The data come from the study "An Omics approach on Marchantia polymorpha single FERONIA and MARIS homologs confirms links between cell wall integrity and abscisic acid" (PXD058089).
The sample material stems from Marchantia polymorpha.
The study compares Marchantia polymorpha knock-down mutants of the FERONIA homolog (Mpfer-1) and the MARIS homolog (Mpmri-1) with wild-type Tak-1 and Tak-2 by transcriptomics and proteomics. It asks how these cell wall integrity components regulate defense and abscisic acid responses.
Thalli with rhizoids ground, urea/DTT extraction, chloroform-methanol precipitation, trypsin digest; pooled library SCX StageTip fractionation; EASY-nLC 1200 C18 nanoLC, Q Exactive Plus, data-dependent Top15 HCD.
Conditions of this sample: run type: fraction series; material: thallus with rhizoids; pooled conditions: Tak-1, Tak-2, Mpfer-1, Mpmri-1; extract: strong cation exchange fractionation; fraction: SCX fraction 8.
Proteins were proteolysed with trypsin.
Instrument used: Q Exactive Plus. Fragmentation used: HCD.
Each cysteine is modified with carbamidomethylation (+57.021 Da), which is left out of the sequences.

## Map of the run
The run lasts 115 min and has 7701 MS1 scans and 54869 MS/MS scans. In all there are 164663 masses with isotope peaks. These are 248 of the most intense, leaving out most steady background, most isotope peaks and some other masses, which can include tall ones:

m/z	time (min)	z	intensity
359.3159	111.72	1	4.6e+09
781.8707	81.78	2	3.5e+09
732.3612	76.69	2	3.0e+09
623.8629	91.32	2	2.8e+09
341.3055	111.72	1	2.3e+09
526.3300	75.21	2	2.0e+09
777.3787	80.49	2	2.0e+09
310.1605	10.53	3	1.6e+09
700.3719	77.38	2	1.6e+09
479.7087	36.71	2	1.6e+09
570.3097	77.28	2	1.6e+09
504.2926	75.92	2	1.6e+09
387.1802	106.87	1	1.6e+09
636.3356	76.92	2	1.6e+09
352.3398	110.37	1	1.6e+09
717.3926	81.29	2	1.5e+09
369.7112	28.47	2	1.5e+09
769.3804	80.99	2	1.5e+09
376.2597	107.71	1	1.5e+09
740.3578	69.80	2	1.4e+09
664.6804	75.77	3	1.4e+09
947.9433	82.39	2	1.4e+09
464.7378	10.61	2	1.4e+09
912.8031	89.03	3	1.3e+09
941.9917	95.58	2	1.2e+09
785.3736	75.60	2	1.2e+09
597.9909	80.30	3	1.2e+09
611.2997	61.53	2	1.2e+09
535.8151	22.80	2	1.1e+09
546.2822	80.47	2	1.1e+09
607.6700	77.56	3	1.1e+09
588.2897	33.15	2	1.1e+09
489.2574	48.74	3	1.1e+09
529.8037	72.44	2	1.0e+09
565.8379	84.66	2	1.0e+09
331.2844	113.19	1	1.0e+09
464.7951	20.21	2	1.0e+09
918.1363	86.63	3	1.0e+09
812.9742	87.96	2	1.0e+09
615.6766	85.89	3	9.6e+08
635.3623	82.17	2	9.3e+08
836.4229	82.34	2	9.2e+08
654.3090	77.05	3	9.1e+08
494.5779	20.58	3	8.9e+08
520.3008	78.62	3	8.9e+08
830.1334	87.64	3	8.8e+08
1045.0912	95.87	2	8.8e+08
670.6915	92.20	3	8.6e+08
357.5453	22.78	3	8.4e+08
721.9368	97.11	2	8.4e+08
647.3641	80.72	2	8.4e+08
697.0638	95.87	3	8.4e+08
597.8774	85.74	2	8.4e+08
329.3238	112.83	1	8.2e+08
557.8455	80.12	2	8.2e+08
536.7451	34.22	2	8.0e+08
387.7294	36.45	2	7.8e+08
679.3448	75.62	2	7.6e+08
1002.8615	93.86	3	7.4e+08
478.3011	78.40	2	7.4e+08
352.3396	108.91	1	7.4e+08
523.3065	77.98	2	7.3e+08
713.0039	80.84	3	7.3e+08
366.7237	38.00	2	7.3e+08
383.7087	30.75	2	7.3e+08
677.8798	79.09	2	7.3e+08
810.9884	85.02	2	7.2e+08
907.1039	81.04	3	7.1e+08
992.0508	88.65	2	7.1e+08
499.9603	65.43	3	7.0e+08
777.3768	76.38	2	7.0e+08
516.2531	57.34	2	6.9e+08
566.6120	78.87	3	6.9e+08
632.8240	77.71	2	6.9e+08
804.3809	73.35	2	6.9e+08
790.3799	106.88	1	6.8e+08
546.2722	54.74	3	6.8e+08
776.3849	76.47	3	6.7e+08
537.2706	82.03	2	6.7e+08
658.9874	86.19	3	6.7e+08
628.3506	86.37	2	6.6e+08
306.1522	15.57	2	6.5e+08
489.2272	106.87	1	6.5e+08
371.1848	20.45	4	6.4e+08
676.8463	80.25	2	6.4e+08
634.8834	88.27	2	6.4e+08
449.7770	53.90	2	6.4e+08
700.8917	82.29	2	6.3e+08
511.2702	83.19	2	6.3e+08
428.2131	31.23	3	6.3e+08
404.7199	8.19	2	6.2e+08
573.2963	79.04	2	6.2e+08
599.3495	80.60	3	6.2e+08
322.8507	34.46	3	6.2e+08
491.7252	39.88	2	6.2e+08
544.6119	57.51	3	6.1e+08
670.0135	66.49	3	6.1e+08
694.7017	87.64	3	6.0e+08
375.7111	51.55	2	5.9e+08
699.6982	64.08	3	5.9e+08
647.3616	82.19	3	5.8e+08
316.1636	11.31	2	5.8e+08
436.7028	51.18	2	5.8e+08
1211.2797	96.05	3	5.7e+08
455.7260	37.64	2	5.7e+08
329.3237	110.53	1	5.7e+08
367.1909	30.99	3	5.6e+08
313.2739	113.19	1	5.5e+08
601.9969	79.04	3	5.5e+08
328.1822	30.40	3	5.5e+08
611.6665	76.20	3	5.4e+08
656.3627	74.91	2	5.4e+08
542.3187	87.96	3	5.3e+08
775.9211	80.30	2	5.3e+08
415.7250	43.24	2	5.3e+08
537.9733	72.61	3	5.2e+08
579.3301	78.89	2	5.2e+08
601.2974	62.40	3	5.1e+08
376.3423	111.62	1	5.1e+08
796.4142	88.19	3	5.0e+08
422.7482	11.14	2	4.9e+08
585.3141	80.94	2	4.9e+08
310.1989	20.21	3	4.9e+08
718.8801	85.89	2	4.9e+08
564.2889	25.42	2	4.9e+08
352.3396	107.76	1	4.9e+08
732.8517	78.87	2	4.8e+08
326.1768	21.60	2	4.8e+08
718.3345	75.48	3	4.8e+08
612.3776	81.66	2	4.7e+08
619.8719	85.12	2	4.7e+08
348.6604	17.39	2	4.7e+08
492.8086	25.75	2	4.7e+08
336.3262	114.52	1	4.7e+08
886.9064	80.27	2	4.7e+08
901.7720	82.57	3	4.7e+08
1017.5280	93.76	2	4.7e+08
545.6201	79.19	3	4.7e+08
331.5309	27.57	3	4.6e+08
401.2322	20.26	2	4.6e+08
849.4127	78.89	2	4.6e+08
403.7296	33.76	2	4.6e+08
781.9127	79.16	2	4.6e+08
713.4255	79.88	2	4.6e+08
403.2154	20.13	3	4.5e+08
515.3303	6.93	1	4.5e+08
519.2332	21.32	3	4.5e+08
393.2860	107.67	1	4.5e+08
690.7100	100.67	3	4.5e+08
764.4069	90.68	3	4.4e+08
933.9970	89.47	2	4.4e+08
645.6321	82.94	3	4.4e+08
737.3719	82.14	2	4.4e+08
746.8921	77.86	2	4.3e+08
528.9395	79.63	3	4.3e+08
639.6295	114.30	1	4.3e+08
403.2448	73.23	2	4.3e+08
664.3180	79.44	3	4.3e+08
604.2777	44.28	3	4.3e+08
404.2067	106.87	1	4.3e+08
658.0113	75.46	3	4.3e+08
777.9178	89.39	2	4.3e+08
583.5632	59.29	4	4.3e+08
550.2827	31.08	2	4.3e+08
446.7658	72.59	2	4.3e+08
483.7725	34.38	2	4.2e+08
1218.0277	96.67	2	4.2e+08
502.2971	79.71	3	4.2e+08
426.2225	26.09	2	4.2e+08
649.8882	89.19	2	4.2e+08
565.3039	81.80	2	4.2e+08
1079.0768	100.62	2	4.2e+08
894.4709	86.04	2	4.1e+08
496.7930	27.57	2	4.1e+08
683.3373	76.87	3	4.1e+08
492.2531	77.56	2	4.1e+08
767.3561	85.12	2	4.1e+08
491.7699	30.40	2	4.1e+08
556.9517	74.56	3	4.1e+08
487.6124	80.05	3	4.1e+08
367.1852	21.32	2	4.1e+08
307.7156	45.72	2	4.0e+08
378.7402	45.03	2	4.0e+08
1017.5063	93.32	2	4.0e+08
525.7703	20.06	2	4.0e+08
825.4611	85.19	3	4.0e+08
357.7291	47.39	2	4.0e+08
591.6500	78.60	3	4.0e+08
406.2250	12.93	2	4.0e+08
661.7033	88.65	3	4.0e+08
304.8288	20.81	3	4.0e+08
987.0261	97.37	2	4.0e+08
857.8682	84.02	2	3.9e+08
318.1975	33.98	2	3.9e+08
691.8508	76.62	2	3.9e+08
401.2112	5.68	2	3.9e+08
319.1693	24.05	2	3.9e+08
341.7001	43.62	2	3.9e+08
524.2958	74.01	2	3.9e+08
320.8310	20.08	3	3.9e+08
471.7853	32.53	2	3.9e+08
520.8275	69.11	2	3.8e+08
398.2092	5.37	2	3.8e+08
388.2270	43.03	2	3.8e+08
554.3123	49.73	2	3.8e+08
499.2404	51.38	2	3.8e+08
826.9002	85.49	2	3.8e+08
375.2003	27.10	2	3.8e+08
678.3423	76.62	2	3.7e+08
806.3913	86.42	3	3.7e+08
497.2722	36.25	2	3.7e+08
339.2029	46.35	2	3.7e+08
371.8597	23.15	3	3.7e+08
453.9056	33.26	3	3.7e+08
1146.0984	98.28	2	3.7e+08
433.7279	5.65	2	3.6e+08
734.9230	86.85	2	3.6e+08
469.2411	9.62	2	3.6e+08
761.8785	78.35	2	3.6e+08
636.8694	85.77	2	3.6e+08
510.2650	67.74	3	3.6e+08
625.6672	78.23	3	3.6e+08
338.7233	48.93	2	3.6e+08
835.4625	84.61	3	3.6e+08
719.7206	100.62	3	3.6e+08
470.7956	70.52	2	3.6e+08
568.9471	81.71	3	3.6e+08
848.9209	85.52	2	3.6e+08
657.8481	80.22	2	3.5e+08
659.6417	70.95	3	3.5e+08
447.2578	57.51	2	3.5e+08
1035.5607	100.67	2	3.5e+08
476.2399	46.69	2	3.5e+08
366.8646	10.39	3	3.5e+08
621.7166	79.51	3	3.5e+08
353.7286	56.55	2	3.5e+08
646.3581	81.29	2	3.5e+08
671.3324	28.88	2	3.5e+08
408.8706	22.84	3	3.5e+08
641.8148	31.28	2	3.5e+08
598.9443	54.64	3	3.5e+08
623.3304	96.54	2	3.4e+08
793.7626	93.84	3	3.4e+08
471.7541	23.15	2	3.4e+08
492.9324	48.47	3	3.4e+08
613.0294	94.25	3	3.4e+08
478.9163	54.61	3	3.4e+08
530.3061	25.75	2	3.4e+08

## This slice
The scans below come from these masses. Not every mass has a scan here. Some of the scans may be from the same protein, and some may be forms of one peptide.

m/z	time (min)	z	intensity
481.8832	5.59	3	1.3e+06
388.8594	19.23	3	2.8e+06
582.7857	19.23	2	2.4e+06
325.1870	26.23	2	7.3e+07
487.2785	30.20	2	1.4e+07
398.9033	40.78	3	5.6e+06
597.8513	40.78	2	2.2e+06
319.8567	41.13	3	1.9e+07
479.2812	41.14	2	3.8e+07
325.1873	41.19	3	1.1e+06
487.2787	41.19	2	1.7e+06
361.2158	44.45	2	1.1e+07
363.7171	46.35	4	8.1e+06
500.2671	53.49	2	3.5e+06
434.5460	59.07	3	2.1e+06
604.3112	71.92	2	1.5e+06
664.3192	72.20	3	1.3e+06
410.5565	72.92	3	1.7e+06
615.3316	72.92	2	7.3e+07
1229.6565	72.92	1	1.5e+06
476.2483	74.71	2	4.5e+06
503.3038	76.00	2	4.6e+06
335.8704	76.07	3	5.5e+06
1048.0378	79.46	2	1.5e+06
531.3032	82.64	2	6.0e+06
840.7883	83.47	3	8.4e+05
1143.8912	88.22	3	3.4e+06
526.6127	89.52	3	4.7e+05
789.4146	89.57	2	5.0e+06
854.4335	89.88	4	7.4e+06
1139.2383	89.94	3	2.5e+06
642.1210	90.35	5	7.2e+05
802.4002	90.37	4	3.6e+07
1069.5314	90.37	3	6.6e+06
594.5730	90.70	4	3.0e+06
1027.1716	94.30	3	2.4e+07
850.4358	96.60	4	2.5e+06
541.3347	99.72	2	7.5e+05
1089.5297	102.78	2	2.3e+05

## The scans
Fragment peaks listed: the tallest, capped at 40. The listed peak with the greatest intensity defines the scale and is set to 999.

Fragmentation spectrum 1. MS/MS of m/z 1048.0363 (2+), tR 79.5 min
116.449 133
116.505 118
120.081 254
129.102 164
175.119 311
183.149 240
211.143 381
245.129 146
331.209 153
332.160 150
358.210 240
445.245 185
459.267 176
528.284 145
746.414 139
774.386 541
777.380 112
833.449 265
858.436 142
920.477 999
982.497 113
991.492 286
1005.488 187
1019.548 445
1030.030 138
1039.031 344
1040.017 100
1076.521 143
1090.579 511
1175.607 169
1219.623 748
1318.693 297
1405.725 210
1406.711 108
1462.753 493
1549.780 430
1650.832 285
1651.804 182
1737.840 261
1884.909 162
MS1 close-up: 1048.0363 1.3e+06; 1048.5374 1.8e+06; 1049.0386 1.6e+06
Top candidate: LPFSTSGSVEAVSSSSIQGVR
Chance of being right: 99%
Matched peaks:
- imm(F), 120.081
- y1, 175.119
- a2, 183.149
- b2, 211.143
- internal-PF, 245.129
- y3, 331.209
- internal-PFS, 332.160
- b3, 358.210
- b4, 445.245
- y4, 459.267
- b5-H2O, 528.284
- y7, 746.414
- b8, 777.380
- y8, 833.449
- b9-H2O, 858.436
- y9, 920.477
- y20-H2O^2, 982.497
- y20^2, 991.492
- b10, 1005.488
- y10, 1019.548
- precursor-H2O^2, 1039.031
- b11, 1076.521
- y11, 1090.579
- b12, 1175.607
- y12, 1219.623
- y13, 1318.693
- y14, 1405.725
- y15, 1462.753
- y16, 1549.780
- y17, 1650.832
- y18, 1737.840
- y19, 1884.909

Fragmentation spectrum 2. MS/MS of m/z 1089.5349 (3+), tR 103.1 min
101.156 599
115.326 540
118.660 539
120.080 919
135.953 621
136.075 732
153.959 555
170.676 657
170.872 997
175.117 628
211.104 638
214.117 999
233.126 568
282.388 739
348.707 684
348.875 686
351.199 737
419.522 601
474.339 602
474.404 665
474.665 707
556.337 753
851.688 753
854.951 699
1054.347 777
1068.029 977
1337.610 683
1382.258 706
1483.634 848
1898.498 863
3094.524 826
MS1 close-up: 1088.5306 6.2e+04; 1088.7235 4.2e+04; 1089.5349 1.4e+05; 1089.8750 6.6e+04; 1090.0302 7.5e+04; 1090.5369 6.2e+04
Top candidate: unknown

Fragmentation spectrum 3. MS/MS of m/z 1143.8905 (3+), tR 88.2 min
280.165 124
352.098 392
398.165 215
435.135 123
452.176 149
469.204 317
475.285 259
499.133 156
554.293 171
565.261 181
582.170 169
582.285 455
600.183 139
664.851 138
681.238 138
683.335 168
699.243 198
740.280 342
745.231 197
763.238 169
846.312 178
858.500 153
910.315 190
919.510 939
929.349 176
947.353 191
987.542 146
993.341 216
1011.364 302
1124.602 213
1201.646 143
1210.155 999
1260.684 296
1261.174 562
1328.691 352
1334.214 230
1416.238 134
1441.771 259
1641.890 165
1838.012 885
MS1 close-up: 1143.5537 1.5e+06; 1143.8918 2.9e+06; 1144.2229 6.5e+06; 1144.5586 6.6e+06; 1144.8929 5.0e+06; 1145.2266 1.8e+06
Top candidate: M[+31.9898]GMM[+15.9949]TYFTPEGNAIPVTVIGFHEGNIVTQVK
Chance of being right: 35%
Competing matches: MGM[+31.9898]M[+15.9949]TYFTPEGNAIPVTVIGFHEGNIVTQVK - 5%; another sequence or form - 60%
Too few site-determining ions to place the modification firmly.
Matched peaks under the best match:
- b3, 352.098
- internal-PEGN, 398.165
- b4-CH4SO, 435.135
- internal-PEGNA, 469.204
- y4, 475.285
- b4, 499.133
- y10-NH3^2, 554.293
- b5-H2O, 582.170
- internal-PEGNAI, 582.285
- b5, 600.183
- y12^2, 664.851
- b6-CH4SO, 699.243
- b6-H2O, 745.231
- b6, 763.238
- b7-CH4SO, 846.312
- y8, 858.500
- b7, 910.315
- y17^2, 919.510
- y9, 987.542
- b8-H2O, 993.341
- b8, 1011.364
- y10, 1124.602
- y23-NH3^2, 1201.646
- y23^2, 1210.155
- y24^2, 1260.684
- y12, 1328.691
- y25^2, 1334.214
- y13, 1441.771
- y15, 1641.890
- y17, 1838.012

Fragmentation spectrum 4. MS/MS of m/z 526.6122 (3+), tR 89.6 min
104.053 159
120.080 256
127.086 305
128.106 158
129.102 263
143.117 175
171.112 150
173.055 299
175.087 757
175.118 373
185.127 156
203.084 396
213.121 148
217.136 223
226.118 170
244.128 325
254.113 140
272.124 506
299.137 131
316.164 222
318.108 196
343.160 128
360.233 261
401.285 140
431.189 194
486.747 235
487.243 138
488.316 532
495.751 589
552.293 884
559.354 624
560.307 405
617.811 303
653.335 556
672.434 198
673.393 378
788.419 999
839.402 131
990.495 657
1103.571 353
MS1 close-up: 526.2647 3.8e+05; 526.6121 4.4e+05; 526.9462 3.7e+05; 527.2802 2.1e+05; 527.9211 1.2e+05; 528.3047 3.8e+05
Top candidate: LGSMDSVSEIASIIR
Chance of being right: 90%
Matched peaks:
- imm(M), 104.053
- a2, 143.117
- b2, 171.112
- y1, 175.118
- y3, 401.285
- y4, 488.316
- y5, 559.354
- y6, 672.434

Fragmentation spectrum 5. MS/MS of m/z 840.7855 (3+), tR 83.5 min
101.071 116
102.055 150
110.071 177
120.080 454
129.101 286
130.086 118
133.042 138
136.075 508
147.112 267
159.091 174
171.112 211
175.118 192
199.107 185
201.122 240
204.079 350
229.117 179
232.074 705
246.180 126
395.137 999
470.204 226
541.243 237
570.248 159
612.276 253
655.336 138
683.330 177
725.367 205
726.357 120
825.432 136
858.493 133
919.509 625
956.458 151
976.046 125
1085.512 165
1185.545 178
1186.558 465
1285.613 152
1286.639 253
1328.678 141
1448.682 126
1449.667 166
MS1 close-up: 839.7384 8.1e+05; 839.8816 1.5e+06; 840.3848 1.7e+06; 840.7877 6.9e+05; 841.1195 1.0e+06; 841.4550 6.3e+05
Top candidate: TPEGNAIPVTVIGFHEGNIVTQVK
Chance of being right: 90%
Matched peaks:
- imm(Q), 101.071
- imm(E), 102.055
- imm(H), 110.071
- imm(F), 120.080
- y1-H2O, 129.101
- y1-NH3, 130.086
- y1, 147.112
- a2, 171.112
- b2, 199.107
- y2, 246.180
- b6, 570.248
- a7, 655.336
- b7, 683.330
- y8, 858.493
- y17^2, 919.509
- y18^2, 976.046
- y12, 1328.678

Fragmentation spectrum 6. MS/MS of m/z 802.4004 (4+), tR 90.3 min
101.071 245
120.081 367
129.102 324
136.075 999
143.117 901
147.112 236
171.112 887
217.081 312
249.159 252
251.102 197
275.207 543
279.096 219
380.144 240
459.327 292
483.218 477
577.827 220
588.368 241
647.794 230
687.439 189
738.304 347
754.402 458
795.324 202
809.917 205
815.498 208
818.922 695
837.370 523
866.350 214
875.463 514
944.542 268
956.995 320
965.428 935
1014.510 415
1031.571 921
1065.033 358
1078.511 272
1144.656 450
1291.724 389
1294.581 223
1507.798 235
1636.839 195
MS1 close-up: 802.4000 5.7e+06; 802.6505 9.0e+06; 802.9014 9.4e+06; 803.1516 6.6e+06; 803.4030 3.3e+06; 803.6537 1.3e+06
Top candidate: VAEDAHDVQLTDYIESEFLSEQVEAIKK
Chance of being right: 99%
Matched peaks:
- imm(Q), 101.071
- imm(F), 120.081
- y1-H2O, 129.102
- imm(Y), 136.075
- a2, 143.117
- y1, 147.112
- b2, 171.112
- internal-TD, 217.081
- internal-DY-CO, 251.102
- y2, 275.207
- internal-DY, 279.096
- internal-TDY, 380.144
- y4, 459.327
- b9^2, 483.218
- y5, 588.368
- b12^2, 647.794
- y6, 687.439
- b7, 738.304
- y13^2, 754.402
- y14-H2O^2, 809.917
- y7, 815.498
- y14^2, 818.922
- b8, 837.370
- y15^2, 875.463
- y8, 944.542
- y16^2, 956.995
- b9, 965.428
- y17^2, 1014.510
- y9, 1031.571
- y18^2, 1065.033
- b10, 1078.511
- y10, 1144.656
- y11, 1291.724
- b12, 1294.581
- y13, 1507.798
- y14, 1636.839

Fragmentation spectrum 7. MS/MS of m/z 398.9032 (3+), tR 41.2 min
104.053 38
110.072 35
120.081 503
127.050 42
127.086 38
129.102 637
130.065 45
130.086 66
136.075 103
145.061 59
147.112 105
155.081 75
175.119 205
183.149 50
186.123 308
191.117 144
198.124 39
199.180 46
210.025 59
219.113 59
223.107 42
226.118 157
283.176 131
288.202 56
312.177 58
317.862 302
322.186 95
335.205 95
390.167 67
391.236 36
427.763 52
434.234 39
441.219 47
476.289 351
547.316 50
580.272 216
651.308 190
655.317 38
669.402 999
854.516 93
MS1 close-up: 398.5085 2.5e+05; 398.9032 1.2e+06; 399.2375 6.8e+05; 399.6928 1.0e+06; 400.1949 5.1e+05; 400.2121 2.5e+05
Top candidate: GSVPGKPGNLLR
Chance of being right: 99%
Matched peaks:
- b2-H2O, 127.050
- b2, 145.061
- y1, 175.119
- b3-H2O, 226.118
- internal-PGK, 283.176
- y2, 288.202
- b7^2, 312.177
- y9^3, 317.862
- y6^2, 335.205
- y8^2, 427.763
- y9^2, 476.289
- y6, 669.402
- y8, 854.516

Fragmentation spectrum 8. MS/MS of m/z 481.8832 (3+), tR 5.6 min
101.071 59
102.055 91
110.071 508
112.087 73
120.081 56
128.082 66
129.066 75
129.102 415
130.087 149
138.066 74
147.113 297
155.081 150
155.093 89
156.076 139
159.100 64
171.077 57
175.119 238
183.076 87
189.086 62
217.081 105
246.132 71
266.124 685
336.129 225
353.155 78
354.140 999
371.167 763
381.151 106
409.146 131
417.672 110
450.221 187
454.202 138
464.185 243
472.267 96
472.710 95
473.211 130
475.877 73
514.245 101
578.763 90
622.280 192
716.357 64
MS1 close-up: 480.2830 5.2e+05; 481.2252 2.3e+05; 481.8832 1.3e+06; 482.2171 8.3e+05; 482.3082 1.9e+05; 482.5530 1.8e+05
Top candidate: EASEEEREHAEK
Chance of being right: 90%
Matched peaks:
- a1, 102.055
- imm(H), 110.071
- imm(R-NH3), 112.087
- y1-H2O, 129.102
- y1-NH3, 130.087
- y1, 147.113
- b2-H2O, 183.076
- precursor-H2O^3, 475.877
- y8^2, 514.245
- y9^2, 578.763
- y10^2, 622.280

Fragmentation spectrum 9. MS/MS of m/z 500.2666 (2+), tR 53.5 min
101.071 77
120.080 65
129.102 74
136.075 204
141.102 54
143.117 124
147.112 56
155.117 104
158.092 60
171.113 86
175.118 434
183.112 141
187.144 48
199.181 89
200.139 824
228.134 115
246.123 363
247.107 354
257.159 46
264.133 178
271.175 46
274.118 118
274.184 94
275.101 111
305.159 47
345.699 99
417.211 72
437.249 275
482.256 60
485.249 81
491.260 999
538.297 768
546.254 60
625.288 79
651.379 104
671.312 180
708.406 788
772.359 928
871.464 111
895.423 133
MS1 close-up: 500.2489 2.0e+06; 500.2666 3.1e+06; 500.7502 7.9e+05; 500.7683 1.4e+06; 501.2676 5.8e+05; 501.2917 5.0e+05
Top candidate: QYGLTYVR
Chance of being right: 99%
Matched peaks:
- a1, 101.071
- imm(Y), 136.075
- internal-GL-CO, 143.117
- y1-NH3, 158.092
- internal-GL, 171.113
- y1, 175.118
- y2-NH3, 257.159
- a2, 264.133
- b2-H2O, 274.118
- y2, 274.184
- b2-NH3, 275.101
- y6-H2O^2, 345.699
- y3, 437.249
- precursor-H2O^2, 491.260
- y4, 538.297
- b5-NH3, 546.254
- y5, 651.379
- y6, 708.406
- y7, 871.464

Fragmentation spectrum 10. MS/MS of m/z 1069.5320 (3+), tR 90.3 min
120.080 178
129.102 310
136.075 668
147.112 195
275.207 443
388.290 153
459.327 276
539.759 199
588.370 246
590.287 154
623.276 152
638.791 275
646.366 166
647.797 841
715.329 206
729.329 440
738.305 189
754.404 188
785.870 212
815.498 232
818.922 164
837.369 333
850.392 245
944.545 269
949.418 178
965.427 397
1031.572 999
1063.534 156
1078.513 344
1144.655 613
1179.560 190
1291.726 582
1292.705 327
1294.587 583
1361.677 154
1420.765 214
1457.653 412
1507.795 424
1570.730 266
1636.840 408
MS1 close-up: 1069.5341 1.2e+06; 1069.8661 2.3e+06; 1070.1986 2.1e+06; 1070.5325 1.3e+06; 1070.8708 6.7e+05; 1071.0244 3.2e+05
Same neutral mass as scan 6, in a different charge state and at about the same time. Shared peaks include scan 6's y8, y9, y10, y11, y13, y13^2, y14 and y14^2.
Top candidate: VAEDAHDVQLTDYIESEFLSEQVEAIKK
Chance of being right: 99%
Matched peaks:
- imm(F), 120.080
- y1-H2O, 129.102
- imm(Y), 136.075
- y1, 147.112
- y2, 275.207
- y3, 388.290
- y4, 459.327
- b10^2, 539.759
- y5, 588.370
- b11^2, 590.287
- b6, 623.276
- b12-H2O^2, 638.791
- y11^2, 646.366
- b12^2, 647.797
- b13^2, 729.329
- b7, 738.305
- y13^2, 754.404
- b14^2, 785.870
- y7, 815.498
- y14^2, 818.922
- b8, 837.369
- b15^2, 850.392
- y8, 944.545
- b17-H2O^2, 949.418
- b9, 965.427
- y9, 1031.572
- b10, 1078.513
- y10, 1144.655
- b11, 1179.560
- y11, 1291.726
- b12, 1294.587
- y12, 1420.765
- b13, 1457.653
- y13, 1507.795
- b14, 1570.730
- y14, 1636.840

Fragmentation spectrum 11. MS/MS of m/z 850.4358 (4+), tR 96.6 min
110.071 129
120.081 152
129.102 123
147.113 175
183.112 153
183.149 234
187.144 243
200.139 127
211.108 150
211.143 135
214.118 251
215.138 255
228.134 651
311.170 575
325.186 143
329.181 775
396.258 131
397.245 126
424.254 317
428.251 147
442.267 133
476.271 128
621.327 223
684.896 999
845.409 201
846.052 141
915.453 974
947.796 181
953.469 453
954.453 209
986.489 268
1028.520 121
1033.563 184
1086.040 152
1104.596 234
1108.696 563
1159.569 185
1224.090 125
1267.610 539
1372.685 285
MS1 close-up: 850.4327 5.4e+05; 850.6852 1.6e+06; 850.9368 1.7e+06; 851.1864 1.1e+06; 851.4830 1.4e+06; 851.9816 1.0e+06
Top candidate: LNTIVNPISEFDNSEKGDALHAMELALSLEK
Chance of being right: 99%
Matched peaks:
- imm(H), 110.071
- imm(F), 120.081
- y1-H2O, 129.102
- y1, 147.113
- internal-PI-CO, 183.149
- internal-TI-CO, 187.144
- a2, 200.139
- b2-NH3, 211.108
- internal-PI, 211.143
- internal-VN, 214.118
- internal-TI, 215.138
- b2, 228.134
- b3-H2O, 311.170
- internal-NPI, 325.186
- b3, 329.181
- b4-H2O, 424.254
- internal-NTIV, 428.251
- b4, 442.267
- y4, 476.271
- y11^2, 621.327
- y23^3, 845.409
- y25^3, 915.453
- y26^3, 953.469
- y27^3, 986.489
- y19^2, 1028.520
- y9, 1033.563
- y20^2, 1086.040
- y10, 1104.596
- y21^2, 1159.569
- y22^2, 1224.090
- y23^2, 1267.610
- y25^2, 1372.685

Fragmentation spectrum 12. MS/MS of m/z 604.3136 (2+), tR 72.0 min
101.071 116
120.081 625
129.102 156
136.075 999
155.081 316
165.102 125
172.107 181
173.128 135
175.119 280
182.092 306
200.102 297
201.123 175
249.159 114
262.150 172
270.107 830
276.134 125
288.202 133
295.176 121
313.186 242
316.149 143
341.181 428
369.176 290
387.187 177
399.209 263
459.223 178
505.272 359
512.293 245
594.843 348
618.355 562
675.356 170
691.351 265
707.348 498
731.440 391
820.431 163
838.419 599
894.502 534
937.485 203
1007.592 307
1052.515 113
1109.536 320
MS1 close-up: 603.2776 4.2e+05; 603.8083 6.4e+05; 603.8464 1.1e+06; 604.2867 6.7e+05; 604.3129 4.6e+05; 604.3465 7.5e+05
Top candidate: LSDAISAMVSGR at M+1
Chance of being right: 85%
Competing matches: another sequence or form - 15%
Matched peaks:
- a2, 173.128
- y1, 175.119
- b2, 201.123
- b3, 316.149
- b4-H2O, 369.176
- b4, 387.187
- y7, 707.348
- y8, 820.431

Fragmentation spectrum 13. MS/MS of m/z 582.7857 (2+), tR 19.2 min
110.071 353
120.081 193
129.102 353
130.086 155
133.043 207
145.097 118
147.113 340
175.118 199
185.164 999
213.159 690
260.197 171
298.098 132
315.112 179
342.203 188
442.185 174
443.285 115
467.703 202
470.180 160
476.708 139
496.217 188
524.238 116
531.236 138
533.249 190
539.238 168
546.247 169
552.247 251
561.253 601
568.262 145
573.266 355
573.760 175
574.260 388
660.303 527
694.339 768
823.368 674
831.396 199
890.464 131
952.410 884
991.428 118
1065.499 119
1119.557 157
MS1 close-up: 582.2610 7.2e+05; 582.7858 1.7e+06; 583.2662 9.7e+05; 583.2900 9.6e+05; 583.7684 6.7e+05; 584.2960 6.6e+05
Top candidate: VLEYSSSSHR
Chance of being right: 99%
Matched peaks:
- imm(H), 110.071
- y1, 175.118
- a2, 185.164
- b2, 213.159
- b3, 342.203
- y8-H2O^2, 467.703
- y8^2, 476.708
- y9^2, 533.249
- y5, 573.266
- y6, 660.303
- y7, 823.368
- y8, 952.410
- y9, 1065.499

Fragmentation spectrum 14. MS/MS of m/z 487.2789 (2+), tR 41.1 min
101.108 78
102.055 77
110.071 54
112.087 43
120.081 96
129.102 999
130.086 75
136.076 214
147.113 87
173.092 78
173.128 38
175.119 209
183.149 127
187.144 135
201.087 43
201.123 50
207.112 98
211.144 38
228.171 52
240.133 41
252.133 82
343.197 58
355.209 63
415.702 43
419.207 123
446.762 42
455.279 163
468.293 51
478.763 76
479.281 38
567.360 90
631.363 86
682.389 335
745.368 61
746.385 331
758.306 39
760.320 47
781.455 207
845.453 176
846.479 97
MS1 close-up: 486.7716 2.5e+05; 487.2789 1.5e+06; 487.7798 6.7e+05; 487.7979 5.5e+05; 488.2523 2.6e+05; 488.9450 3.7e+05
Top candidate: KVDVIPM[+15.9949]R
Chance of being right: 99%
Matched peaks:
- a1, 101.108
- imm(R-NH3), 112.087
- y1, 175.119
- b2-NH3, 211.144
- b2, 228.171
- b3, 343.197
- y3-CH4SO, 355.209
- y3, 419.207
- precursor-CH4SO^2, 455.279
- y4-CH4SO, 468.293
- precursor-NH3^2, 478.763
- y5-CH4SO, 567.360
- y5, 631.363
- y6-CH4SO, 682.389
- y6, 746.385
- y7-CH4SO, 781.455
- y7, 845.453

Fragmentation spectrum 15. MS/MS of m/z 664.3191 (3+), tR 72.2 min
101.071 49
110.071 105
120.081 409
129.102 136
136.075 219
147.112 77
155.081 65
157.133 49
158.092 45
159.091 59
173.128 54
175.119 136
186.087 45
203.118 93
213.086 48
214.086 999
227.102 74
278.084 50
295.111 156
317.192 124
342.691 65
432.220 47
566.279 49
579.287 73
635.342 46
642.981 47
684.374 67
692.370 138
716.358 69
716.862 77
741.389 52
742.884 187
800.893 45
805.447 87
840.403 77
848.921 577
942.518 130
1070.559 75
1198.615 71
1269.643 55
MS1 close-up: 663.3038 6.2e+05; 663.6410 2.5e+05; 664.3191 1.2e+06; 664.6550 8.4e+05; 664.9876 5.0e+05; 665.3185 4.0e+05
Top candidate: FM[+15.9949]PDSQAQQHLLFDAAR
Chance of being right: 99%
Matched peaks:
- imm(Q), 101.071
- imm(H), 110.071
- imm(F), 120.081
- y1-NH3, 158.092
- y1, 175.119
- internal-PD, 213.086
- b2, 295.111
- y3, 317.192
- y4, 432.220
- y5, 579.287
- y11^2, 635.342
- precursor-CH4SO^3, 642.981
- y6, 692.370
- y13^2, 742.884
- y7, 805.447
- y15-NH3^2, 840.403
- y15^2, 848.921
- y8, 942.518
- y9, 1070.559
- y10, 1198.615

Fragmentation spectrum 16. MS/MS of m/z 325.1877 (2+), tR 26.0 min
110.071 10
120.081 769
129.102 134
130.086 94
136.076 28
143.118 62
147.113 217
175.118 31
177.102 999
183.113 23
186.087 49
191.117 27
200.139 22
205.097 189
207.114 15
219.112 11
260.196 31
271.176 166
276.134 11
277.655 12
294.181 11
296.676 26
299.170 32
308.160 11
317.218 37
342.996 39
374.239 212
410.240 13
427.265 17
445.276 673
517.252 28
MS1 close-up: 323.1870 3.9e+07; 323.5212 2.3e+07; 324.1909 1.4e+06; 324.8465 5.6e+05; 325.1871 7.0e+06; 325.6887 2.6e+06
Top candidate: GFAGGIK
Chance of being right: 95%
Matched peaks:
- imm(F), 120.081
- y1-H2O, 129.102
- y1-NH3, 130.086
- y1, 147.113
- a2, 177.102
- internal-AGG, 186.087
- internal-FA-CO, 191.117
- b2, 205.097
- internal-FA, 219.112
- y2, 260.196
- b3, 276.134
- y6^2, 296.676
- internal-AGGI, 299.170
- y3, 317.218
- y4, 374.239
- y5, 445.276

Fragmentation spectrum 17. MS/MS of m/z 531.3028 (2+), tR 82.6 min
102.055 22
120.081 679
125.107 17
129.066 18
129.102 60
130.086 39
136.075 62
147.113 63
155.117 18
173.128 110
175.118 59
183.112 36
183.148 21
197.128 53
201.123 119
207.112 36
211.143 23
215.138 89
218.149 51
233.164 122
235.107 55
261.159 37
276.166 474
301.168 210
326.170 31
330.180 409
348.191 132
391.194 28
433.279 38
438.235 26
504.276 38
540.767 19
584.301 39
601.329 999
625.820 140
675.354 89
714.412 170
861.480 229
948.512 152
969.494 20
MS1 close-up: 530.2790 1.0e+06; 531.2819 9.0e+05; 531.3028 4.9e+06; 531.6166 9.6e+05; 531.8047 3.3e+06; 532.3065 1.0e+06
Top candidate: LSFLPLDTR
Chance of being right: 99%
Matched peaks:
- imm(F), 120.081
- a2, 173.128
- y1, 175.118
- b2-H2O, 183.112
- internal-LP-CO, 183.148
- b2, 201.123
- internal-SF-CO, 207.112
- internal-LP, 211.143
- internal-FL-CO, 233.164
- internal-SF, 235.107
- internal-FL, 261.159
- y2, 276.166
- y5^2, 301.168
- internal-PLD, 326.170
- b3-H2O, 330.180
- b3, 348.191
- y3, 391.194
- y4, 504.276
- y5-NH3, 584.301
- y5, 601.329
- y6, 714.412
- y7, 861.480
- y8, 948.512

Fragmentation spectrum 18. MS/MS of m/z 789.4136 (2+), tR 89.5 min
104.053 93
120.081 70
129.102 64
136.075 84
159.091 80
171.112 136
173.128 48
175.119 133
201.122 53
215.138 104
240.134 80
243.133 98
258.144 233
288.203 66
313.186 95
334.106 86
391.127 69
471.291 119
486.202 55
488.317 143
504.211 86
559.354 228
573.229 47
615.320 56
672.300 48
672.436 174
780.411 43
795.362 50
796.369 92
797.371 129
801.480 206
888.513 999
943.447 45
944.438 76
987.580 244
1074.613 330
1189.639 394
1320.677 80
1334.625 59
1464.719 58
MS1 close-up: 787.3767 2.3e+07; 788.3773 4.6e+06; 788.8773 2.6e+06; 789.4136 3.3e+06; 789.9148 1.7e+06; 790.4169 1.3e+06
Same neutral mass as scan 4, in a different charge state and at about the same time. Shared peaks include scan 4's b2, y1, y4, y5 and y6.
Top candidate: LGSMDSVSEIASIIR
Chance of being right: 99%
Matched peaks:
- imm(M), 104.053
- b2, 171.112
- internal-SI-CO, 173.128
- y1, 175.119
- internal-SI, 201.122
- internal-EI-CO, 215.138
- b3-H2O, 240.134
- internal-EI, 243.133
- b3, 258.144
- y2, 288.203
- internal-SMD, 334.106
- internal-GSMD, 391.127
- y4-NH3, 471.291
- b5-H2O, 486.202
- y4, 488.317
- b5, 504.211
- y5, 559.354
- b6-H2O, 573.229
- b7-H2O, 672.300
- y6, 672.436
- precursor-H2O^2, 780.411
- y7, 801.480
- y8, 888.513
- y9, 987.580
- y10, 1074.613
- y11, 1189.639
- y12, 1320.677
- y14, 1464.719

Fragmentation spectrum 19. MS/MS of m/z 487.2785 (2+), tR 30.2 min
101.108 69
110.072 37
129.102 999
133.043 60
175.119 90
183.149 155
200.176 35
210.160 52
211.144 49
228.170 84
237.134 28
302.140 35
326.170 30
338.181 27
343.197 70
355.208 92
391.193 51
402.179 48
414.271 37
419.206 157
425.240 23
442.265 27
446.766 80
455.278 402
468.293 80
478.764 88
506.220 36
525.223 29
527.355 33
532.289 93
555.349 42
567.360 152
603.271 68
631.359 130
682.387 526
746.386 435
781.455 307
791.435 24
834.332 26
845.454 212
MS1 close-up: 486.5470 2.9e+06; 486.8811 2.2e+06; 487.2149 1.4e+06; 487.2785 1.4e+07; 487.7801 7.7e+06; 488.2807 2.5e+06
The same precursor as scan 14, but 11 min earlier. Recurring here: that scan's b2, b3, y1, y3, y5, y6 and y7.
Top candidate: KVDVIPM[+15.9949]R
Chance of being right: 99%
Matched peaks:
- a1, 101.108
- y1, 175.119
- a2, 200.176
- b2-H2O, 210.160
- b2-NH3, 211.144
- b2, 228.170
- b3-NH3, 326.170
- b3, 343.197
- y3-CH4SO, 355.208
- y3-NH3, 402.179
- a4, 414.271
- y3, 419.206
- b4-NH3, 425.240
- b4, 442.265
- precursor-CH4SO^2, 455.278
- y4-CH4SO, 468.293
- precursor-NH3^2, 478.764
- a5, 527.355
- y4, 532.289
- b5, 555.349
- y5-CH4SO, 567.360
- y5, 631.359
- y6-CH4SO, 682.387
- y6, 746.386
- y7-CH4SO, 781.455
- y7, 845.454

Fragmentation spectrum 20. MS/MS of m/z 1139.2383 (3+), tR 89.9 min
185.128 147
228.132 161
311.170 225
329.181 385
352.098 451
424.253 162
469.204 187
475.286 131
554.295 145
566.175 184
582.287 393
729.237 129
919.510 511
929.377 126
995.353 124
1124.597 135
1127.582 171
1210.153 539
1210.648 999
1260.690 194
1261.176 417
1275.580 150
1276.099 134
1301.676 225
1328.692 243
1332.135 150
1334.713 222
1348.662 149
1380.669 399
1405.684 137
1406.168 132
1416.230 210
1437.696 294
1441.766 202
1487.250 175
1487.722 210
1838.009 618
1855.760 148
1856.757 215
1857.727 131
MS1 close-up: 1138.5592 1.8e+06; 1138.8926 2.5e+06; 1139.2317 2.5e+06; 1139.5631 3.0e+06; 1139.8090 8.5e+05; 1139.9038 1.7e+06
Top candidate: LNTIVN[+0.9840]PISEFDNSEKGDALHAM[+15.9949]ELALSLEK
Chance of being right: 30%
Competing matches: LNTIVNPISEFDNSEKGDALHAM[+15.9949]ELALSLEK at M+1 - 25%; another sequence or form - 45%
The 1 Da shift has two readings: isotope or deamidation.
Matched peaks under the best match:
- b2, 228.132
- b3-H2O, 311.170
- b3, 329.181
- b4-H2O, 424.253
- y23^2, 1275.580
- y24^2, 1332.135
- y25-CH4SO^2, 1348.662
- y25^2, 1380.669
- b26-NH3^2, 1405.684
- y13, 1441.766
- y27^2, 1487.722

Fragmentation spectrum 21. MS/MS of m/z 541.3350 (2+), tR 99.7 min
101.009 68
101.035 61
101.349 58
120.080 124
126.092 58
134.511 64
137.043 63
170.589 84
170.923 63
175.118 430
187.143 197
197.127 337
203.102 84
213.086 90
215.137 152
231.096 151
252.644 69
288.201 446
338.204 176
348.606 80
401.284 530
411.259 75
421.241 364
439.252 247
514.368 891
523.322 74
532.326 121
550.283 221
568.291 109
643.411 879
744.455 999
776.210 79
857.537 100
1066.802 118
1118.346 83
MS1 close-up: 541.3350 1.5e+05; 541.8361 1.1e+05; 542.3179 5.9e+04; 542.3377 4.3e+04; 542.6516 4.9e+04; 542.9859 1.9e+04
Top candidate: [-17.0265]-QLLTELLLR
Chance of being right: 99%
Matched peaks:
- y1, 175.118
- internal-LT-CO, 187.143
- a2, 197.127
- internal-TE-CO, 203.102
- internal-TE-H2O, 213.086
- internal-LT, 215.137
- internal-TE, 231.096
- y2, 288.201
- b3, 338.204
- y3, 401.284
- a4, 411.259
- b4-H2O, 421.241
- b4, 439.252
- y4, 514.368
- precursor-H2O^2, 532.326
- b5-H2O, 550.283
- b5, 568.291
- y5, 643.411
- y6, 744.455
- y7, 857.537

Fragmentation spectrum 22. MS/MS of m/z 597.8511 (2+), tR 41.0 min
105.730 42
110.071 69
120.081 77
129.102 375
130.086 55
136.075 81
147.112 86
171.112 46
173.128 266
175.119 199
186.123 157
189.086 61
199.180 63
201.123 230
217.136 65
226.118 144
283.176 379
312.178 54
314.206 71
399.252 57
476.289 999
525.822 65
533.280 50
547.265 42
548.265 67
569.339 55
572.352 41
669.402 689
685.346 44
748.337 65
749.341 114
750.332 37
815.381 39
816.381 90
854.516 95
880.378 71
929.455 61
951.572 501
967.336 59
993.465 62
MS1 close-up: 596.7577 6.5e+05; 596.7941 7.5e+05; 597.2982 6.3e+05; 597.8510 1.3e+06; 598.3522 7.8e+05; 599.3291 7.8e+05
Same neutral mass as scan 7, in a different charge state and at about the same time. The peaks in common include that scan's b7^2, y1, y6, y8 and y9^2.
Top candidate: GSVPGKPGNLLR
Chance of being right: 99%
Matched peaks:
- y1, 175.119
- internal-GK, 186.123
- b3-H2O, 226.118
- internal-PGK, 283.176
- b7^2, 312.178
- y7^2, 399.252
- y9^2, 476.289
- y10^2, 525.822
- y11^2, 569.339
- y5, 572.352
- y6, 669.402
- y8, 854.516
- y9, 951.572

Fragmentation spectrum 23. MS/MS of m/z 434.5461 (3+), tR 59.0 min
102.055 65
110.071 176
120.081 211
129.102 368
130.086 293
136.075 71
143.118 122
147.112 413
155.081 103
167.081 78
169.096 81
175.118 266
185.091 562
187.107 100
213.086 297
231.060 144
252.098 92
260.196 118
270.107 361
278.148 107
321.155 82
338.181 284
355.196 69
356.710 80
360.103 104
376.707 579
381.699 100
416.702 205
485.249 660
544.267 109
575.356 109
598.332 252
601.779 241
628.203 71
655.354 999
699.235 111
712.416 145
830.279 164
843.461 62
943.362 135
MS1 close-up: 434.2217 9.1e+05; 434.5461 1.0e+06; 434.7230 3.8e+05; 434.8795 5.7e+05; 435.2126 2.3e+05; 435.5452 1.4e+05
Top candidate: VDDEMHAMLIK
Chance of being right: 99%
Matched peaks:
- imm(E), 102.055
- imm(H), 110.071
- y1-H2O, 129.102
- y1-NH3, 130.086
- y1, 147.112
- a2, 187.107
- y2, 260.196
- y6^2, 356.710
- internal-DDE, 360.103
- y9^2, 544.267
- y5, 575.356
- y10^2, 601.779
- y6, 712.416
- y7, 843.461

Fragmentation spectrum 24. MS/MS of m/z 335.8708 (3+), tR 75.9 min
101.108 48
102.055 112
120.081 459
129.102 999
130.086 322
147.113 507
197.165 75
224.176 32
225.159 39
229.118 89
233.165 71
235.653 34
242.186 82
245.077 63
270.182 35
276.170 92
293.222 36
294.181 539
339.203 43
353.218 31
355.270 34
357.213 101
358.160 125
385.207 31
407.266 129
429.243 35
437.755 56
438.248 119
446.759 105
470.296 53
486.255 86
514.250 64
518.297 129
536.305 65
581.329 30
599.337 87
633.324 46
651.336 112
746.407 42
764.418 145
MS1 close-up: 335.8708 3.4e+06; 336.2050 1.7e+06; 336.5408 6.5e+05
Top candidate: LKLDELFK
Chance of being right: 99%
Matched peaks:
- imm(K), 101.108
- imm(E), 102.055
- imm(F), 120.081
- y1-H2O, 129.102
- y1-NH3, 130.086
- y1, 147.113
- b2-H2O, 224.176
- b2-NH3, 225.159
- internal-LD, 229.118
- b4^2, 235.653
- b2, 242.186
- internal-DE, 245.077
- y2-H2O, 276.170
- y2, 294.181
- b3, 355.270
- internal-KLD, 357.213
- internal-LDE, 358.160
- y3, 407.266
- y7-H2O^2, 437.755
- y7-NH3^2, 438.248
- y7^2, 446.759
- b4, 470.296
- internal-KLDE, 486.255
- y4-H2O, 518.297
- y4, 536.305
- b5-H2O, 581.329
- b5, 599.337
- y5-H2O, 633.324
- y5, 651.336
- y6-H2O, 746.407
- y6, 764.418

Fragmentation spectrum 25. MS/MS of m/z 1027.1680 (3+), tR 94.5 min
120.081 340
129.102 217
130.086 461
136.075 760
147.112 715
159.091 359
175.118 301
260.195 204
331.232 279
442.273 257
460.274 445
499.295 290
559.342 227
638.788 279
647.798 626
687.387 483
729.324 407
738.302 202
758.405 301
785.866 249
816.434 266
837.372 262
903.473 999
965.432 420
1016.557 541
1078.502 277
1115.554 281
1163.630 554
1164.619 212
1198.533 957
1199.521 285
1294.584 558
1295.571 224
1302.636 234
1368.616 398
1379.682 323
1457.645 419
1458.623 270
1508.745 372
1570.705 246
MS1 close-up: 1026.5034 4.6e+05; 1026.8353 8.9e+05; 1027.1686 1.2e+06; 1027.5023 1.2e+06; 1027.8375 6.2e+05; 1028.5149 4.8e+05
Top candidate: VAEDAHDVQLTDYIESEFLSEQVEAIK at M+1
Chance of being right: 99%
Matched peaks:
- imm(F), 120.081
- y1-H2O, 129.102
- y1-NH3, 130.086
- imm(Y), 136.075
- y1, 147.112
- y2, 260.195
- y3, 331.232
- y4, 460.274
- y5, 559.342
- b12-H2O^2, 638.788
- b12^2, 647.798
- b13^2, 729.324
- b7, 738.302
- b14^2, 785.866
- y7, 816.434
- b8, 837.372
- y8, 903.473
- b9, 965.432
- y9, 1016.557
- b10, 1078.502
- y10, 1163.630
- b12, 1294.584
- y12, 1379.682
- b13, 1457.645
- y13, 1508.745

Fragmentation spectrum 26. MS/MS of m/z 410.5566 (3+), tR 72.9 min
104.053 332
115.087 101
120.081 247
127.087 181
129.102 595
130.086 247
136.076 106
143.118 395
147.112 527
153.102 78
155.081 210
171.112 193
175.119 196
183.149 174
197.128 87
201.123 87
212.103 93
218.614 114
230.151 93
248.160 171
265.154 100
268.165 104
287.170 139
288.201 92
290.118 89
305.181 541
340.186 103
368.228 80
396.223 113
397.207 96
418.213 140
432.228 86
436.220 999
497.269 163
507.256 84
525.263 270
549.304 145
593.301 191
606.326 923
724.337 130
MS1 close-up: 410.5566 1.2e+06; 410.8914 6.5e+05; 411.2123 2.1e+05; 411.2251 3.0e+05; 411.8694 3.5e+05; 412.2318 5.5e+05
Top candidate: GPLEAGVGLMGTK
Chance of being right: 99%
Matched peaks:
- imm(M), 104.053
- a2, 127.087
- y1-H2O, 129.102
- y1-NH3, 130.086
- internal-GL-CO, 143.118
- y1, 147.112
- b2, 155.081
- internal-GL, 171.112
- y4^2, 218.614
- y2-H2O, 230.151
- y2, 248.160
- b3, 268.165
- y3-H2O, 287.170
- internal-MGT, 290.118
- y3, 305.181
- internal-PLE, 340.186
- b4, 397.207
- y4-H2O, 418.213
- y4, 436.220
- a6, 497.269
- b6-H2O, 507.256
- b6, 525.263
- y5, 549.304
- y6, 606.326

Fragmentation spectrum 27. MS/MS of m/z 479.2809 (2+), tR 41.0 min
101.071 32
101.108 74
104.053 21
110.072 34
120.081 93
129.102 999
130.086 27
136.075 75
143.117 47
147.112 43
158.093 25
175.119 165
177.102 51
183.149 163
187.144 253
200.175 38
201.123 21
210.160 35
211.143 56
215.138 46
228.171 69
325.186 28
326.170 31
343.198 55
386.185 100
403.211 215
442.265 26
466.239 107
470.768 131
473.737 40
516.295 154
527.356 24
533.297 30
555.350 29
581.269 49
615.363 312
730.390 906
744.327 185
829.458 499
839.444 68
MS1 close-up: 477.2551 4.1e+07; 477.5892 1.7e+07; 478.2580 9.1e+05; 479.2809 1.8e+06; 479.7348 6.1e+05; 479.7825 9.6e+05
Compared with scan 19, the neutral mass is about 16.00 Da lighter. The peaks in common include scan 19's b2, b3, b4, b5 and y1. Shifted by that mass: that scan's y3 to 403.211, y4 to 516.295, y5 to 615.363, y6 to 730.390, y7 to 829.458.
Top candidate: KVDVIPMR
Chance of being right: 99%
Matched peaks:
- a1, 101.108
- imm(M), 104.053
- y1-NH3, 158.093
- y1, 175.119
- a2, 200.175
- b2-H2O, 210.160
- b2-NH3, 211.143
- b2, 228.171
- b3-H2O, 325.186
- b3-NH3, 326.170
- b3, 343.198
- y3-NH3, 386.185
- y3, 403.211
- b4, 442.265
- precursor-NH3^2, 470.768
- y4, 516.295
- a5, 527.356
- b5, 555.350
- y5, 615.363
- y6, 730.390
- y7, 829.458

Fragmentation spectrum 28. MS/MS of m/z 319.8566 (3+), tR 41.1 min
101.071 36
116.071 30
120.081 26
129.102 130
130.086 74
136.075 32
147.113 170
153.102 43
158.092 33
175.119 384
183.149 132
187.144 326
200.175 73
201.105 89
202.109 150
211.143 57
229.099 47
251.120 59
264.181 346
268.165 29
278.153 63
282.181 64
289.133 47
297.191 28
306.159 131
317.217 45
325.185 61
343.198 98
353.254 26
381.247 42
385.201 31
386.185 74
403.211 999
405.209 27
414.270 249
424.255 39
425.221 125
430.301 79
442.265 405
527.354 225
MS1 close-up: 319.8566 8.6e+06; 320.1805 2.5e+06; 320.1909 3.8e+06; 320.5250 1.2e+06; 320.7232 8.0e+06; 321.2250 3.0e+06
The same neutral mass as scan 27, in a different charge state and at about the same time. The peaks in common include that scan's b3, b4, y1 and y3.
Top candidate: KVDVIPMR
Chance of being right: 99%
Matched peaks:
- y1-NH3, 158.092
- y1, 175.119
- a2, 200.175
- internal-PM-CO, 201.105
- y3^2, 202.109
- b2-NH3, 211.143
- internal-PM, 229.099
- y2-NH3, 289.133
- y2, 306.159
- b3-H2O, 325.185
- b3, 343.198
- y3-H2O, 385.201
- y3-NH3, 386.185
- y3, 403.211
- a4, 414.270
- b4-H2O, 424.255
- b4, 442.265

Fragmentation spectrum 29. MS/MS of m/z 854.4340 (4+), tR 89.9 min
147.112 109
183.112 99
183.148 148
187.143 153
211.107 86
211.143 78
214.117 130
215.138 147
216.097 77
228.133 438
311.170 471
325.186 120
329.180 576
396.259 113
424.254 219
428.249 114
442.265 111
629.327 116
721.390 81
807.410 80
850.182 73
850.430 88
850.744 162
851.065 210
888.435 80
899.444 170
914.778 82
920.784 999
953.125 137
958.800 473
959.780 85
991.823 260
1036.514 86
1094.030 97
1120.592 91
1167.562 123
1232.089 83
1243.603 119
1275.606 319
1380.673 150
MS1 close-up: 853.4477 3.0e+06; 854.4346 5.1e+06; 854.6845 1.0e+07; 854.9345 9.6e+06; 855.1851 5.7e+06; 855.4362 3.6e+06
Against scan 11, the neutral mass is about 15.99 Da heavier. The peaks in common include that scan's b2, b3, b4 and y1. Moved by the same mass, divided by the ion's charge: that scan's y10 to 1120.592, y11^2 to 629.327, y19^2 to 1036.514, y20^2 to 1094.030, y21^2 to 1167.562.
Top candidate: LNTIVNPISEFDNSEKGDALHAM[+15.9949]ELALSLEK
Chance of being right: 99%
Matched peaks:
- y1, 147.112
- internal-PI-CO, 183.148
- internal-TI-CO, 187.143
- b2-NH3, 211.107
- internal-PI, 211.143
- internal-VN, 214.117
- internal-TI, 215.138
- internal-NT, 216.097
- b2, 228.133
- b3-H2O, 311.170
- internal-NPI, 325.186
- b3, 329.180
- b4-H2O, 424.254
- internal-NTIV, 428.249
- b4, 442.265
- y11^2, 629.327
- y13^2, 721.390
- y15^2, 807.410
- precursor-NH3^4, 850.182
- precursor-NH3^4 13C, 850.430
- y23^3, 850.744
- y24^3, 888.435
- y25^3, 920.784
- y26^3, 958.800
- y27^3, 991.823
- y19^2, 1036.514
- y20^2, 1094.030
- y10, 1120.592
- y21^2, 1167.562
- y22^2, 1232.089
- y23-CH4SO^2, 1243.603
- y23^2, 1275.606
- y25^2, 1380.673

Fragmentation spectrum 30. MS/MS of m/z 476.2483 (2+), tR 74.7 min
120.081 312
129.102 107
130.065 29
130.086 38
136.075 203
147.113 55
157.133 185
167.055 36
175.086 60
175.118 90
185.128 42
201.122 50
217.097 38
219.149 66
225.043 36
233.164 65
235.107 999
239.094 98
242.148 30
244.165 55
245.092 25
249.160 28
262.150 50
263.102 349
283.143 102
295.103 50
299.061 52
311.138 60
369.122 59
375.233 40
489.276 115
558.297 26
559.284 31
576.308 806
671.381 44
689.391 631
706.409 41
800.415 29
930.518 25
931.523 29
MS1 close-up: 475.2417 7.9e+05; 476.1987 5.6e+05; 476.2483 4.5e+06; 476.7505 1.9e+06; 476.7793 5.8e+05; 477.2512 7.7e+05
Top candidate: DFLSNLSR
Chance of being right: 99%
Matched peaks:
- imm(F), 120.081
- y1, 175.118
- internal-LS, 201.122
- a2, 235.107
- b2-H2O, 245.092
- y2, 262.150
- b2, 263.102
- y3, 375.233
- y4, 489.276
- y5-H2O, 558.297
- y5-NH3, 559.284
- y5, 576.308
- y6-H2O, 671.381
- y6, 689.391

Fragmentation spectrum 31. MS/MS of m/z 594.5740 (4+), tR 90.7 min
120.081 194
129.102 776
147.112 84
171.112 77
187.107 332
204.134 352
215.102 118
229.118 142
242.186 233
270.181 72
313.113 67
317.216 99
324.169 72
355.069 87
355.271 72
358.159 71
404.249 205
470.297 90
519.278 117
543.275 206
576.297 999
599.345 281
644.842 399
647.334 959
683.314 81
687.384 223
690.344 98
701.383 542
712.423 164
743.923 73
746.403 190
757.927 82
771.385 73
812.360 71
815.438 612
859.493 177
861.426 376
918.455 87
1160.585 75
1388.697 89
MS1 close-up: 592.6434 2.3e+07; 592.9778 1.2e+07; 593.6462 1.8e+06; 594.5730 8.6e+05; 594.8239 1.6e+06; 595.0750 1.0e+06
Against scan 24, the neutral mass is about 1369.68 Da heavier. Recurring here: that scan's b2, b3, b4, b5 and y1.
Top candidate: LKLDELFKEGDLIDVAGDSIGK
Chance of being right: 99%
Matched peaks:
- imm(F), 120.081
- y1-H2O, 129.102
- y1, 147.112
- internal-VA, 171.112
- y2-NH3, 187.107
- y2, 204.134
- internal-DV, 215.102
- internal-LD, 229.118
- b2, 242.186
- y3, 317.216
- y7^2, 324.169
- b3, 355.271
- internal-LDE, 358.159
- y4, 404.249
- b4, 470.297
- y5, 519.278
- y6, 576.297
- b5, 599.345
- b11^2, 644.842
- y7, 647.334
- b12^2, 701.383
- b6, 712.423
- y8, 746.403
- b13^2, 757.927
- b14^2, 815.438
- b7, 859.493
- y9, 861.426
- y14, 1388.697

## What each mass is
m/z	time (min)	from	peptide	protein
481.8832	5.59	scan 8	EASEEEREHAEK	Ferritin (A0A176WMX0)
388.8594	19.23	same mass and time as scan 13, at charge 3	VLEYSSSSHR	Nuclear pore protein (A0A176W2U5)
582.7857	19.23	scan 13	VLEYSSSSHR	Nuclear pore protein (A0A176W2U5)
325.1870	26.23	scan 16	GFAGGIK	Large ribosomal subunit protein uL3c (A0A176WQE3)
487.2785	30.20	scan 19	KVDVIPM[+15.9949]R	Large ribosomal subunit protein uL3c (A0A176WQE3)
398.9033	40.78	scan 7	GSVPGKPGNLLR	Large ribosomal subunit protein uL3c (A0A176WQE3)
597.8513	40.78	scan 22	GSVPGKPGNLLR	Large ribosomal subunit protein uL3c (A0A176WQE3)
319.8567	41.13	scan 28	KVDVIPMR	Large ribosomal subunit protein uL3c (A0A176WQE3)
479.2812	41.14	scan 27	KVDVIPMR	Large ribosomal subunit protein uL3c (A0A176WQE3)
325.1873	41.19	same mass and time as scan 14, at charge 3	KVDVIPM[+15.9949]R	Large ribosomal subunit protein uL3c (A0A176WQE3)
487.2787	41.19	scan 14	KVDVIPM[+15.9949]R	Large ribosomal subunit protein uL3c (A0A176WQE3)
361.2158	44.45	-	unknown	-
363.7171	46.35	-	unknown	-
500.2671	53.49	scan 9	QYGLTYVR	Nuclear pore protein (A0A176W2U5)
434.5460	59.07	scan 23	VDDEMHAMLIK	Large ribosomal subunit protein uL3c (A0A176WQE3)
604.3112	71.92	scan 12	LSDAISAMVSGR at M+1	Nuclear pore protein (A0A176W2U5)
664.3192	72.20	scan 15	FM[+15.9949]PDSQAQQHLLFDAAR	Nuclear pore protein (A0A176W2U5)
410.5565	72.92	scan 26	GPLEAGVGLMGTK	Large ribosomal subunit protein uL3c (A0A176WQE3)
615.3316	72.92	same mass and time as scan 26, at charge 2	GPLEAGVGLMGTK	Large ribosomal subunit protein uL3c (A0A176WQE3)
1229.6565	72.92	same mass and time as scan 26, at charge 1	GPLEAGVGLMGTK	Large ribosomal subunit protein uL3c (A0A176WQE3)
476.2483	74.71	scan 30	DFLSNLSR	Nuclear pore protein (A0A176W2U5)
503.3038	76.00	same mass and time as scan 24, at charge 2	LKLDELFK	Large ribosomal subunit protein uL3c (A0A176WQE3)
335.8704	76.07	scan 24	LKLDELFK	Large ribosomal subunit protein uL3c (A0A176WQE3)
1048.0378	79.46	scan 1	LPFSTSGSVEAVSSSSIQGVR	Nuclear pore protein (A0A176W2U5)
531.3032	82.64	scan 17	LSFLPLDTR	Nuclear pore protein (A0A176W2U5)
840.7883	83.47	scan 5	TPEGNAIPVTVIGFHEGNIVTQVK	Large ribosomal subunit protein uL3c (A0A176WQE3)
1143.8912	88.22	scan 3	M[+31.9898]GMM[+15.9949]TYFTPEGNAIPVTVIGFHEGNIVTQVK (only a guess)	Large ribosomal subunit protein uL3c (A0A176WQE3), if the peptide is right
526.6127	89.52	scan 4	LGSMDSVSEIASIIR	Nuclear pore protein (A0A176W2U5)
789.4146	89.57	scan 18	LGSMDSVSEIASIIR	Nuclear pore protein (A0A176W2U5)
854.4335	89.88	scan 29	LNTIVNPISEFDNSEKGDALHAM[+15.9949]ELALSLEK	Ferritin (A0A176WMX0)
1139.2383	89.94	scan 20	LNTIVN[+0.9840]PISEFDNSEKGDALHAM[+15.9949]ELALSLEK (only a guess)	Ferritin (A0A176WMX0), if the peptide is right
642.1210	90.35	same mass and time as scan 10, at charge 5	VAEDAHDVQLTDYIESEFLSEQVEAIKK	Ferritin (A0A176WMX0)
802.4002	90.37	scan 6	VAEDAHDVQLTDYIESEFLSEQVEAIKK	Ferritin (A0A176WMX0)
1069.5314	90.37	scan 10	VAEDAHDVQLTDYIESEFLSEQVEAIKK	Ferritin (A0A176WMX0)
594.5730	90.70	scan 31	LKLDELFKEGDLIDVAGDSIGK	Large ribosomal subunit protein uL3c (A0A176WQE3)
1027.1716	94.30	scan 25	VAEDAHDVQLTDYIESEFLSEQVEAIK at M+1	Ferritin (A0A176WMX0)
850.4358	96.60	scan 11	LNTIVNPISEFDNSEKGDALHAMELALSLEK	Ferritin (A0A176WMX0)
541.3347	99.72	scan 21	[-17.0265]-QLLTELLLR	Nuclear pore protein (A0A176W2U5)
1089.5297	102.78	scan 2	unknown	-

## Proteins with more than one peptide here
- Scans 1, 4, 9, 12, 13, 15, 17, 18, 21 and 30: 9 peptides of Nuclear pore protein (AXG93_4360s1360, A0A176W2U5). These scans cover residues 146-174, 188-197, 558-580, 623-631, 653-669, 701-712 and 781-789 of its 897 residues.
- Scans 5, 7, 14, 16, 19, 22, 23, 24, 26, 27, 28 and 31: 8 peptides of Large ribosomal subunit protein uL3c (AXG93_4491s1200, A0A176WQE3). These scans cover residues 141-153, 161-184, 216-223, 242-270 and 326-348 of its 361 residues. Scan 3 may belong here too.
- Scans 6, 8, 10, 11, 25 and 29: 4 peptides of Ferritin (AXG93_4019s1050, A0A176WMX0). These scans cover residues 137-148, 162-192 and 204-231 of its 261 residues. Scan 20 may belong here too.